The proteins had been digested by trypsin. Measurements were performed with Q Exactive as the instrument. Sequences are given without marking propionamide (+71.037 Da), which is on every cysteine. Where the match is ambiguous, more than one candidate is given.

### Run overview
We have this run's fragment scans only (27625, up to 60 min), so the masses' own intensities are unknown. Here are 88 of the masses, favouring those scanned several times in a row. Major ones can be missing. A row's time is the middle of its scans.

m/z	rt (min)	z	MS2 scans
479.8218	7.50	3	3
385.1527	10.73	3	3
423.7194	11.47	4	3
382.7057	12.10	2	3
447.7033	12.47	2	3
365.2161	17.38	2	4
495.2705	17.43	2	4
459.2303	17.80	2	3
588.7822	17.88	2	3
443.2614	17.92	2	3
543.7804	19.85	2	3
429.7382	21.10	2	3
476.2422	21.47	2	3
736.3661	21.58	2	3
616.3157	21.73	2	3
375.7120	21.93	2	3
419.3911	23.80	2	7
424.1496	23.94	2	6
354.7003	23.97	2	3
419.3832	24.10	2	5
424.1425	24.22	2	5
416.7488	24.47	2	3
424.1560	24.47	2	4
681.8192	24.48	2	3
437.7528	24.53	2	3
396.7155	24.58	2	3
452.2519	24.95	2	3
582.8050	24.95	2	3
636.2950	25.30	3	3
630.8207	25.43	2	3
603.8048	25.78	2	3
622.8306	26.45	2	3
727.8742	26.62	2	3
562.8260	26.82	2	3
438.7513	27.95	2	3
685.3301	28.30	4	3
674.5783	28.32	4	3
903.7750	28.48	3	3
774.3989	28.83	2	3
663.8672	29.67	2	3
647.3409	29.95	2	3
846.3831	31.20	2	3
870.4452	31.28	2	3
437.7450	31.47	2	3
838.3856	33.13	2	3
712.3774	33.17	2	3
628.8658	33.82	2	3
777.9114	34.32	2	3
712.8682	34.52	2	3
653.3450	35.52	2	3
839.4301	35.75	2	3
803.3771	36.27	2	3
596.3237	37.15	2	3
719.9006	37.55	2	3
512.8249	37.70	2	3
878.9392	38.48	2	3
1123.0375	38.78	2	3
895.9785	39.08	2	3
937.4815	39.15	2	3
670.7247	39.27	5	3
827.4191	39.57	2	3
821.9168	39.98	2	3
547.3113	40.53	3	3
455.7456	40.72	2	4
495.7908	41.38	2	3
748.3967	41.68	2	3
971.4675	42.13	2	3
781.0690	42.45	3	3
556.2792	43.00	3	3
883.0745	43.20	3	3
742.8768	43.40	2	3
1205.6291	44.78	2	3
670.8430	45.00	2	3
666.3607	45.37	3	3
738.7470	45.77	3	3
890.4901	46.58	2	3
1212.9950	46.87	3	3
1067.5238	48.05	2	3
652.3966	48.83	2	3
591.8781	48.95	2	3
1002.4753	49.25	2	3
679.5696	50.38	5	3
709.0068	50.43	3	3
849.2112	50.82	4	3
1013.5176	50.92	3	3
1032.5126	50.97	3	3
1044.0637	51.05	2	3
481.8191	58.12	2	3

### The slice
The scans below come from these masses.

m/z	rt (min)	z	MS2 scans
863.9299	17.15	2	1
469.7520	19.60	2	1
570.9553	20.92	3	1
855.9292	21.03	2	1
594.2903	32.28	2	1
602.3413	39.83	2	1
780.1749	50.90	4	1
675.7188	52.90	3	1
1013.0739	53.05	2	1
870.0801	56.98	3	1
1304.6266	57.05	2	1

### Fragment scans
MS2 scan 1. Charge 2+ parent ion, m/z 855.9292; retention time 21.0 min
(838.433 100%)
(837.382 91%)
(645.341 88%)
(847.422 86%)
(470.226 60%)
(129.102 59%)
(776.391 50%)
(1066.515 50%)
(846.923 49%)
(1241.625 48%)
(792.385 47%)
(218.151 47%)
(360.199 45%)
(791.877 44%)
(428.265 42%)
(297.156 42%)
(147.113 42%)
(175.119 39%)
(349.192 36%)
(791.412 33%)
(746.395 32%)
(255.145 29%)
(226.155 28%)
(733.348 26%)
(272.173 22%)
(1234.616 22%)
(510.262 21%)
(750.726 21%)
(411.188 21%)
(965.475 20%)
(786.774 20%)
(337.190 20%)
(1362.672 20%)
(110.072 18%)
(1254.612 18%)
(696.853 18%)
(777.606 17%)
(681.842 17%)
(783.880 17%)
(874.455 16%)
Proposed peptide: KPEDGPNVQTPAQMAK
Confidence in the match: 0.99
Peak labels:
(838.433 100%) "?"
(837.382 91%) "?"
(645.341 88%) "y(6)"
(847.422 86%) "prec-NH3²⁺"
(470.226 60%) "b(4)"
(129.102 59%) "y(1)-H2O"
(776.391 50%) "?"
(1066.515 50%) "b(10)"
(846.923 49%) "prec-H2O²⁺"
(1241.625 48%) "y(12)"
(792.385 47%) "y(15)²⁺ M+1"
(218.151 47%) "y(2)"
(360.199 45%) "?"
(791.877 44%) "y(15)²⁺"
(428.265 42%) "?"
(297.156 42%) "int. PAQ"
(147.113 42%) "y(1)"
(175.119 39%) "?"
(349.192 36%) "y(3)"
(791.412 33%) "?"
(746.395 32%) "y(7)"
(255.145 29%) "?"
(226.155 28%) "b(2)"
(733.348 26%) "?"
(272.173 22%) "?"
(1234.616 22%) "b(12)"
(510.262 21%) "?"
(750.726 21%) "?"
(411.188 21%) "?"
(965.475 20%) "b(9)"
(786.774 20%) "?"
(337.190 20%) "b(3)-H2O"
(1362.672 20%) "b(13)"
(110.072 18%) "?"
(1254.612 18%) "?"
(696.853 18%) "?"
(777.606 17%) "?"
(681.842 17%) "b(13)²⁺"
(783.880 17%) "?"
(874.455 16%) "y(8)"

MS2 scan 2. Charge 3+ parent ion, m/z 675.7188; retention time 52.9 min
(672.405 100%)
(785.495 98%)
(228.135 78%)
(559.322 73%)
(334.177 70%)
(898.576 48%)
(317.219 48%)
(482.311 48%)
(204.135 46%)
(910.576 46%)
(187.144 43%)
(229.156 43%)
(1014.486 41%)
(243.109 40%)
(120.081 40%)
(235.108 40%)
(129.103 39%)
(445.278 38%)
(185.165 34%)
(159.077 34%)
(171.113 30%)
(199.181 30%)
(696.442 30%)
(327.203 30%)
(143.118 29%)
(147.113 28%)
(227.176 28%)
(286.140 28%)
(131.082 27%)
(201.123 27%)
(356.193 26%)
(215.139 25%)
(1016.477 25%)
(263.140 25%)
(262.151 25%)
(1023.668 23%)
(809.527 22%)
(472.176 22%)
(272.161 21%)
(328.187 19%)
Proposed peptide: SALGTLNQNDLLLLNGALGK
Confidence in the match: 0.99
Peak labels:
(672.405 100%) "y(7)"
(785.495 98%) "y(8)"
(228.135 78%) "?"
(559.322 73%) "y(6)"
(334.177 70%) "?"
(898.576 48%) "y(9)"
(317.219 48%) "y(3)"
(482.311 48%) "?"
(204.135 46%) "y(2)"
(910.576 46%) "?"
(187.144 43%) "?"
(229.156 43%) "?"
(1014.486 41%) "b(10)"
(243.109 40%) "int. NGA"
(120.081 40%) "?"
(235.108 40%) "?"
(129.103 39%) "y(1)-H2O"
(445.278 38%) "y(5)"
(185.165 34%) "?"
(159.077 34%) "b(2)"
(171.113 30%) "?"
(199.181 30%) "?"
(696.442 30%) "?"
(327.203 30%) "?"
(143.118 29%) "?"
(147.113 28%) "y(1)"
(227.176 28%) "?"
(286.140 28%) "?"
(131.082 27%) "a(2)"
(201.123 27%) "?"
(356.193 26%) "int. LNQ"
(215.139 25%) "?"
(1016.477 25%) "?"
(263.140 25%) "?"
(262.151 25%) "?"
(1023.668 23%) "?"
(809.527 22%) "?"
(472.176 22%) "?"
(272.161 21%) "b(3)"
(328.187 19%) "?"

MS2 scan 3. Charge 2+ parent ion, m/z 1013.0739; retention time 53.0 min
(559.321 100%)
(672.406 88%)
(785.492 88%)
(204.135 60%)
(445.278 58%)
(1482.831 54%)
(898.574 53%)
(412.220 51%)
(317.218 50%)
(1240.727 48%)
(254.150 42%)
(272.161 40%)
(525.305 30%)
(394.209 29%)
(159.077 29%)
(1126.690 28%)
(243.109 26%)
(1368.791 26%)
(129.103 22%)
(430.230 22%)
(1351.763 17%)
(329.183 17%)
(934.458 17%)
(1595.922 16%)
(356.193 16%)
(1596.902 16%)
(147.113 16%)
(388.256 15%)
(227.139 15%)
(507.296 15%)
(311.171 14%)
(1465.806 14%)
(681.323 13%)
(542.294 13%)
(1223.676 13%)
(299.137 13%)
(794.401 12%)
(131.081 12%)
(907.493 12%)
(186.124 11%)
Same neutral mass as scan 2, in a different charge state and at about the same time. The peaks in common include scan 2's y(1), y(2), y(3), y(5), y(6), y(7), y(8) and y(9).
Proposed peptide: SALGTLNQNDLLLLNGALGK
Confidence in the match: 0.99
Peak labels:
(559.321 100%) "y(6)"
(672.406 88%) "y(7)"
(785.492 88%) "y(8)"
(204.135 60%) "y(2)"
(445.278 58%) "y(5)"
(1482.831 54%) "y(14)"
(898.574 53%) "y(9)"
(412.220 51%) "b(5)-H2O"
(317.218 50%) "y(3)"
(1240.727 48%) "y(12)"
(254.150 42%) "b(3)-H2O"
(272.161 40%) "b(3)"
(525.305 30%) "b(6)-H2O"
(394.209 29%) "?"
(159.077 29%) "b(2)"
(1126.690 28%) "y(11)"
(243.109 26%) "int. NQ"
(1368.791 26%) "y(13)"
(129.103 22%) "y(1)-H2O"
(430.230 22%) "b(5)"
(1351.763 17%) "y(13)-NH3"
(329.183 17%) "b(4)"
(934.458 17%) "?"
(1595.922 16%) "y(15)"
(356.193 16%) "int. LNQ"
(1596.902 16%) "?"
(147.113 16%) "y(1)"
(388.256 15%) "y(4)"
(227.139 15%) "?"
(507.296 15%) "?"
(311.171 14%) "b(4)-H2O"
(1465.806 14%) "y(14)-NH3"
(681.323 13%) "?"
(542.294 13%) "y(6)-NH3"
(1223.676 13%) "?"
(299.137 13%) "?"
(794.401 12%) "?"
(131.081 12%) "a(2)"
(907.493 12%) "?"
(186.124 11%) "y(2)-H2O"

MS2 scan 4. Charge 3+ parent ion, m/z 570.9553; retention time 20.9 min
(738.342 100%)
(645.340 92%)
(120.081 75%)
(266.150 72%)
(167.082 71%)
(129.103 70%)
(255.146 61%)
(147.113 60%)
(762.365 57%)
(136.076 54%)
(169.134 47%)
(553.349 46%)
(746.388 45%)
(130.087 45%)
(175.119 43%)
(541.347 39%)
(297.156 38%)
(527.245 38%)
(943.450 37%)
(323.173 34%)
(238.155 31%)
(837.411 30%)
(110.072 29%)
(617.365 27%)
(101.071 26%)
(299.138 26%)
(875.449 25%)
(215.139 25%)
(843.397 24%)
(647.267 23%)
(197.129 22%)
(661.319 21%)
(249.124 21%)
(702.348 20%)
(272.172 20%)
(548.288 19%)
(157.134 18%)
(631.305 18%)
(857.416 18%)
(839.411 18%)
The same neutral mass as scan 1, at another charge and at about the same time. The peaks in common include scan 1's y(1), y(6) and y(7).
Proposed peptide: KPEDGPNVQTPAQMAK
Confidence in the match: 0.90
Peak labels:
(738.342 100%) "b(7)"
(645.340 92%) "y(6)"
(120.081 75%) "?"
(266.150 72%) "?"
(167.082 71%) "?"
(129.103 70%) "y(1)-H2O"
(255.146 61%) "?"
(147.113 60%) "y(1)"
(762.365 57%) "?"
(136.076 54%) "?"
(169.134 47%) "?"
(553.349 46%) "?"
(746.388 45%) "y(7)"
(130.087 45%) "y(1)-NH3"
(175.119 43%) "?"
(541.347 39%) "?"
(297.156 38%) "int. PAQ"
(527.245 38%) "b(5)"
(943.450 37%) "?"
(323.173 34%) "y(6)²⁺"
(238.155 31%) "?"
(837.411 30%) "b(8)"
(110.072 29%) "?"
(617.365 27%) "?"
(101.071 26%) "Q immonium"
(299.138 26%) "?"
(875.449 25%) "?"
(215.139 25%) "?"
(843.397 24%) "?"
(647.267 23%) "?"
(197.129 22%) "?"
(661.319 21%) "?"
(249.124 21%) "?"
(702.348 20%) "?"
(272.172 20%) "?"
(548.288 19%) "y(5)"
(157.134 18%) "?"
(631.305 18%) "?"
(857.416 18%) "y(8)-NH3"
(839.411 18%) "?"

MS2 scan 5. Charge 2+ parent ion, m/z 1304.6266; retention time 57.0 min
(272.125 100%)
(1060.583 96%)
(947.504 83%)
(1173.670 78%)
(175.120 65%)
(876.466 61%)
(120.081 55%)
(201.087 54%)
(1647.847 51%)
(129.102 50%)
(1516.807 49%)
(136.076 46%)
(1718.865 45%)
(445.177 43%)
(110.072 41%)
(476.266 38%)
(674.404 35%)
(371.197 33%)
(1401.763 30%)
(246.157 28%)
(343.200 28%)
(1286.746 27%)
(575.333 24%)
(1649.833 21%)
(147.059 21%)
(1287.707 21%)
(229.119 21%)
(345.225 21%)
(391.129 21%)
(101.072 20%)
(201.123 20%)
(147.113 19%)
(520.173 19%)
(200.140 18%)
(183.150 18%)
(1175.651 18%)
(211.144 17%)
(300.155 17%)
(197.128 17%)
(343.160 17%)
Proposed peptide: AEAVCTDEAMDDIILASDVVMVAR
Confidence in the match: 0.99
Peak labels:
(272.125 100%) "b(3)"
(1060.583 96%) "y(10)"
(947.504 83%) "y(9)"
(1173.670 78%) "y(11)"
(175.120 65%) "y(1)"
(876.466 61%) "y(8)"
(120.081 55%) "?"
(201.087 54%) "b(2)"
(1647.847 51%) "y(15)"
(129.102 50%) "?"
(1516.807 49%) "y(14)"
(136.076 46%) "?"
(1718.865 45%) "?"
(445.177 43%) "?"
(110.072 41%) "?"
(476.266 38%) "y(4)"
(674.404 35%) "y(6)"
(371.197 33%) "b(4)"
(1401.763 30%) "?"
(246.157 28%) "y(2)"
(343.200 28%) "a(4)"
(1286.746 27%) "y(12)"
(575.333 24%) "y(5)"
(1649.833 21%) "?"
(147.059 21%) "?"
(1287.707 21%) "?"
(229.119 21%) "int. DI"
(345.225 21%) "y(3)"
(391.129 21%) "int. CTD"
(101.072 20%) "?"
(201.123 20%) "int. DI-CO"
(147.113 19%) "?"
(520.173 19%) "int. CTDE"
(200.140 18%) "?"
(183.150 18%) "?"
(1175.651 18%) "?"
(211.144 17%) "?"
(300.155 17%) "int. EAV"
(197.128 17%) "?"
(343.160 17%) "?"

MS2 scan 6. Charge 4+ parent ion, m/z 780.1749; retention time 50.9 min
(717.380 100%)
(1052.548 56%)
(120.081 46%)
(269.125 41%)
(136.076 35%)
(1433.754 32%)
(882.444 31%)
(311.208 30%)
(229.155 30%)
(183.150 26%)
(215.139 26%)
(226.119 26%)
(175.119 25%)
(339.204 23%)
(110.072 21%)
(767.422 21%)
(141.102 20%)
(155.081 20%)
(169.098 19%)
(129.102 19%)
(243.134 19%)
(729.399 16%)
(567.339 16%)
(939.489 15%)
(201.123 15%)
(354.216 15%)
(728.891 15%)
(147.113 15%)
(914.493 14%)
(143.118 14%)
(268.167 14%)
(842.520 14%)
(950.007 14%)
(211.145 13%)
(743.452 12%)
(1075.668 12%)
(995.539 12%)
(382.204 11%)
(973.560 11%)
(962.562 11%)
Proposed peptide: APGIASSIPHLSELTPIPGNIGIDAEHALAR
Confidence in the match: 0.90
Peak labels:
(717.380 100%) "y(14)²⁺"
(1052.548 56%) "y(10)"
(120.081 46%) "?"
(269.125 41%) "int. PGN"
(136.076 35%) "?"
(1433.754 32%) "y(14)"
(882.444 31%) "y(8)"
(311.208 30%) "a(4)"
(229.155 30%) "?"
(183.150 26%) "int. IP-CO"
(215.139 26%) "int. LT"
(226.119 26%) "b(3)"
(175.119 25%) "y(1)"
(339.204 23%) "b(4)"
(110.072 21%) "H immonium"
(767.422 21%) "y(7)"
(141.102 20%) "a(2)"
(155.081 20%) "int. PG"
(169.098 19%) "b(2)"
(129.102 19%) "?"
(243.134 19%) "int. EL"
(729.399 16%) "?"
(567.339 16%) "y(5)"
(939.489 15%) "?"
(201.123 15%) "int. SI"
(354.216 15%) "?"
(728.891 15%) "b(15)-H2O²⁺"
(147.113 15%) "?"
(914.493 14%) "?"
(143.118 14%) "?"
(268.167 14%) "int. PGI"
(842.520 14%) "?"
(950.007 14%) "?"
(211.145 13%) "int. IP"
(743.452 12%) "?"
(1075.668 12%) "?"
(995.539 12%) "y(9)"
(382.204 11%) "?"
(973.560 11%) "?"
(962.562 11%) "?"

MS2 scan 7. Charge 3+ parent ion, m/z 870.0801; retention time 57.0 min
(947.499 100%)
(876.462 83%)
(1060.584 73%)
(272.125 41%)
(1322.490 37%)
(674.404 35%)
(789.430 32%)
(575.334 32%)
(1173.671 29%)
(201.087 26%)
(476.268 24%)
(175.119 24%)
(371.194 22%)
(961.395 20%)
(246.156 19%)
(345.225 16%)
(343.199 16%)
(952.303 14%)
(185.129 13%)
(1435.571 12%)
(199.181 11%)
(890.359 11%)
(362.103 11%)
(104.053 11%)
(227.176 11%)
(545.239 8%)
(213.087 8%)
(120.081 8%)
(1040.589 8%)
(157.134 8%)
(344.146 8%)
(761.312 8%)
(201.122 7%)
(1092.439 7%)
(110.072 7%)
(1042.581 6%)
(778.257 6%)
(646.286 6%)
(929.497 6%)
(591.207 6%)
The same neutral mass as scan 5, at another charge and at about the same time. Shared peaks include scan 5's y(3), y(4), y(5), y(6), y(8), y(9), y(10) and y(11).
Proposed peptide: AEAVCTDEAMDDIILASDVVMVAR
Confidence in the match: 0.99
Peak labels:
(947.499 100%) "y(9)"
(876.462 83%) "y(8)"
(1060.584 73%) "y(10)"
(272.125 41%) "b(3)"
(1322.490 37%) "b(12)"
(674.404 35%) "y(6)"
(789.430 32%) "y(7)"
(575.334 32%) "y(5)"
(1173.671 29%) "y(11)"
(201.087 26%) "b(2)"
(476.268 24%) "y(4)"
(175.119 24%) "y(1)"
(371.194 22%) "b(4)"
(961.395 20%) "b(9)"
(246.156 19%) "y(2)"
(345.225 16%) "y(3)"
(343.199 16%) "a(4)"
(952.303 14%) "?"
(185.129 13%) "int. LA"
(1435.571 12%) "b(13)"
(199.181 11%) "int. II-CO"
(890.359 11%) "b(8)"
(362.103 11%) "int. MDD"
(104.053 11%) "M immonium"
(227.176 11%) "int. II"
(545.239 8%) "b(5)"
(213.087 8%) "?"
(120.081 8%) "?"
(1040.589 8%) "?"
(157.134 8%) "int. LA-CO"
(344.146 8%) "int. DDI"
(761.312 8%) "b(7)"
(201.122 7%) "?"
(1092.439 7%) "b(10)"
(110.072 7%) "?"
(1042.581 6%) "y(10)-H2O"
(778.257 6%) "?"
(646.286 6%) "b(6)"
(929.497 6%) "y(9)-H2O"
(591.207 6%) "?"

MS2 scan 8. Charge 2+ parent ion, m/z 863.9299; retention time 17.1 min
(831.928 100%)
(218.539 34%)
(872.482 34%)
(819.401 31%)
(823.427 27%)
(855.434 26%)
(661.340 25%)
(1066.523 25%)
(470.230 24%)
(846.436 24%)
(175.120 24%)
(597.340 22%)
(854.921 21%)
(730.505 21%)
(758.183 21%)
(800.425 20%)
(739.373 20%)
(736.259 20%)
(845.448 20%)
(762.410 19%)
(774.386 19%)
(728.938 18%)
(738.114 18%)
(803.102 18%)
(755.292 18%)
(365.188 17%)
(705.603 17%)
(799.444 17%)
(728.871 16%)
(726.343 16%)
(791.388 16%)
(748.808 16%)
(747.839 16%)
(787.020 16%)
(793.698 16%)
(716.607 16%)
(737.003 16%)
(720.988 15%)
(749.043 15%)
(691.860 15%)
Compared with scan 1, the neutral mass is about 16.00 Da heavier. The peaks in common include that scan's b(4) and b(10). Moved by the same mass: that scan's y(3) to 365.188, y(6) to 661.340.
Proposed peptide: KPEDGPNVQTPAQM[Oxidation]AK
Confidence in the match: 0.60
Peak labels:
(831.928 100%) "prec-CH4SO²⁺"
(218.539 34%) "?"
(872.482 34%) "?"
(819.401 31%) "b(8)-H2O"
(823.427 27%) "?"
(855.434 26%) "?"
(661.340 25%) "y(6)"
(1066.523 25%) "b(10)"
(470.230 24%) "b(4)"
(846.436 24%) "?"
(175.120 24%) "?"
(597.340 22%) "y(6)-CH4SO"
(854.921 21%) "prec-H2O²⁺"
(730.505 21%) "?"
(758.183 21%) "?"
(800.425 20%) "?"
(739.373 20%) "?"
(736.259 20%) "?"
(845.448 20%) "?"
(762.410 19%) "?"
(774.386 19%) "?"
(728.938 18%) "?"
(738.114 18%) "?"
(803.102 18%) "?"
(755.292 18%) "?"
(365.188 17%) "y(3)"
(705.603 17%) "?"
(799.444 17%) "?"
(728.871 16%) "?"
(726.343 16%) "?"
(791.388 16%) "?"
(748.808 16%) "?"
(747.839 16%) "?"
(787.020 16%) "?"
(793.698 16%) "?"
(716.607 16%) "?"
(737.003 16%) "?"
(720.988 15%) "?"
(749.043 15%) "?"
(691.860 15%) "?"

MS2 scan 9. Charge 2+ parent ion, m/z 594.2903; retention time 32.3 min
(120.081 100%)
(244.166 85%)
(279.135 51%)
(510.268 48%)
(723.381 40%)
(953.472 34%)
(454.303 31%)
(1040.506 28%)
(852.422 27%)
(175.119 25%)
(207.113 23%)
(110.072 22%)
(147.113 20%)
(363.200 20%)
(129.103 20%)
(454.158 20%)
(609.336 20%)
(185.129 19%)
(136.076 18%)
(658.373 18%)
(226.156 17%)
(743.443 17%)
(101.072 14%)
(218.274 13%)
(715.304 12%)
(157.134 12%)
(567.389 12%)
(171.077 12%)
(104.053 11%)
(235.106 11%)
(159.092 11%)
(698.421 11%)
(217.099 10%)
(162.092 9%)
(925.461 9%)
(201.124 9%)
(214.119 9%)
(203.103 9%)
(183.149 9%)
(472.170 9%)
Proposed peptide: FSTENVFSTR
Confidence in the match: 0.99
Peak labels:
(120.081 100%) "F immonium"
(244.166 85%) "?"
(279.135 51%) "?"
(510.268 48%) "y(4)"
(723.381 40%) "y(6)"
(953.472 34%) "y(8)"
(454.303 31%) "?"
(1040.506 28%) "y(9)"
(852.422 27%) "y(7)"
(175.119 25%) "y(1)"
(207.113 23%) "a(2)"
(110.072 22%) "?"
(147.113 20%) "?"
(363.200 20%) "y(3)"
(129.103 20%) "?"
(454.158 20%) "?"
(609.336 20%) "y(5)"
(185.129 19%) "?"
(136.076 18%) "?"
(658.373 18%) "?"
(226.156 17%) "?"
(743.443 17%) "?"
(101.072 14%) "?"
(218.274 13%) "?"
(715.304 12%) "?"
(157.134 12%) "?"
(567.389 12%) "?"
(171.077 12%) "?"
(104.053 11%) "?"
(235.106 11%) "b(2)"
(159.092 11%) "?"
(698.421 11%) "?"
(217.099 10%) "b(2)-H2O"
(162.092 9%) "?"
(925.461 9%) "?"
(201.124 9%) "?"
(214.119 9%) "int. NV"
(203.103 9%) "?"
(183.149 9%) "?"
(472.170 9%) "?"

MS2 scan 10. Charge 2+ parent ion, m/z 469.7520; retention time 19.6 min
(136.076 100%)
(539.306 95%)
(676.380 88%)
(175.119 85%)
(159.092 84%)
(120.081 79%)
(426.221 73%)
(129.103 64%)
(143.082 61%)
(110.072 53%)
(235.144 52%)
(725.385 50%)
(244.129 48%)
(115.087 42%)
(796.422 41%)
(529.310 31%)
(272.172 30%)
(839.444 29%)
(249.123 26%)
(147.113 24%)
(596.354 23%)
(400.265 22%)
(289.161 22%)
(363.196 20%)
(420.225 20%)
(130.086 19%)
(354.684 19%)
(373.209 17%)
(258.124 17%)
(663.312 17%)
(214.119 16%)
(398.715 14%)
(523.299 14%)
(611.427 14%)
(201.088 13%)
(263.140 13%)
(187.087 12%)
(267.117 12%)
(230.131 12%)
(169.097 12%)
Proposed peptide: AAAWLHNR
Confidence in the match: 0.99
Peak labels:
(136.076 100%) "?"
(539.306 95%) "y(4)"
(676.380 88%) "?"
(175.119 85%) "y(1)"
(159.092 84%) "W immonium"
(120.081 79%) "?"
(426.221 73%) "y(3)"
(129.103 64%) "?"
(143.082 61%) "b(2)"
(110.072 53%) "H immonium"
(235.144 52%) "?"
(725.385 50%) "y(5)"
(244.129 48%) "?"
(115.087 42%) "a(2)"
(796.422 41%) "y(6)"
(529.310 31%) "?"
(272.172 30%) "?"
(839.444 29%) "?"
(249.123 26%) "?"
(147.113 24%) "?"
(596.354 23%) "?"
(400.265 22%) "?"
(289.161 22%) "y(2)"
(363.196 20%) "y(5)²⁺"
(420.225 20%) "?"
(130.086 19%) "?"
(354.684 19%) "y(5)-NH3²⁺"
(373.209 17%) "?"
(258.124 17%) "int. AW"
(663.312 17%) "?"
(214.119 16%) "b(3)"
(398.715 14%) "y(6)²⁺"
(523.299 14%) "?"
(611.427 14%) "?"
(201.088 13%) "?"
(263.140 13%) "?"
(187.087 12%) "?"
(267.117 12%) "?"
(230.131 12%) "int. AW-CO"
(169.097 12%) "?"
Likely also present: VYFEKPR, charge 2, m/z 469.76; its peaks: 263.140 = b(2) | 272.172 = y(2) | 400.265 = y(3) | 529.310 = y(4) | 676.380 = y(5) | 839.444 = y(6)

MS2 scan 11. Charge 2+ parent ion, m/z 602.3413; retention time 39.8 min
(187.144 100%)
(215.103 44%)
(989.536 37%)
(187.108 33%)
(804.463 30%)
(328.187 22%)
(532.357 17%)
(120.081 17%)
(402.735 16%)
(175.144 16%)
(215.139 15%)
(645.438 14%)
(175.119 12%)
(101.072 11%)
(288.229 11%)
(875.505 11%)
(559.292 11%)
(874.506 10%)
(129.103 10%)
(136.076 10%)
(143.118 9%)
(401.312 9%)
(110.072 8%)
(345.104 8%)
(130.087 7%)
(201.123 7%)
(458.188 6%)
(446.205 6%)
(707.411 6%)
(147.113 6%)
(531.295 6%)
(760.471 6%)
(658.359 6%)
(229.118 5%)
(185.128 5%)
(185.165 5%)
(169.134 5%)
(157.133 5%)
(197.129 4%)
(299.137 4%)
Proposed peptide: DVLAPGGSFLVK at M+1
Confidence in the match: 0.80
Peak labels:
(187.144 100%) "?"
(215.103 44%) "b(2)"
(989.536 37%) "?"
(187.108 33%) "a(2)"
(804.463 30%) "y(8)"
(328.187 22%) "b(3)"
(532.357 17%) "?"
(120.081 17%) "F immonium"
(402.735 16%) "y(8)²⁺"
(175.144 16%) "?"
(215.139 15%) "?"
(645.438 14%) "?"
(175.119 12%) "?"
(101.072 11%) "?"
(288.229 11%) "?"
(875.505 11%) "y(9)"
(559.292 11%) "int. PGGSFL"
(874.506 10%) "?"
(129.103 10%) "y(1)-H2O"
(136.076 10%) "?"
(143.118 9%) "?"
(401.312 9%) "?"
(110.072 8%) "?"
(345.104 8%) "?"
(130.087 7%) "y(1)-NH3"
(201.123 7%) "?"
(458.188 6%) "?"
(446.205 6%) "int. PGGSF"
(707.411 6%) "y(7)"
(147.113 6%) "y(1)"
(531.295 6%) "?"
(760.471 6%) "?"
(658.359 6%) "?"
(229.118 5%) "?"
(185.128 5%) "?"
(185.165 5%) "?"
(169.134 5%) "?"
(157.133 5%) "?"
(197.129 4%) "?"
(299.137 4%) "int. PGGS"

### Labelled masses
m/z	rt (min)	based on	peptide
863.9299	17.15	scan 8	KPEDGPNVQTPAQM[Oxidation]AK (uncertain)
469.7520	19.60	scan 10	AAAWLHNR
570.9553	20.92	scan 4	KPEDGPNVQTPAQMAK
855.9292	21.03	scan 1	KPEDGPNVQTPAQMAK
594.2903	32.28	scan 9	FSTENVFSTR
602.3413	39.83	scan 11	DVLAPGGSFLVK at M+1 (uncertain)
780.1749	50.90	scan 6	APGIASSIPHLSELTPIPGNIGIDAEHALAR
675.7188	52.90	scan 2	SALGTLNQNDLLLLNGALGK
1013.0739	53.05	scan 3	SALGTLNQNDLLLLNGALGK
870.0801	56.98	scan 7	AEAVCTDEAMDDIILASDVVMVAR
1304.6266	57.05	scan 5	AEAVCTDEAMDDIILASDVVMVAR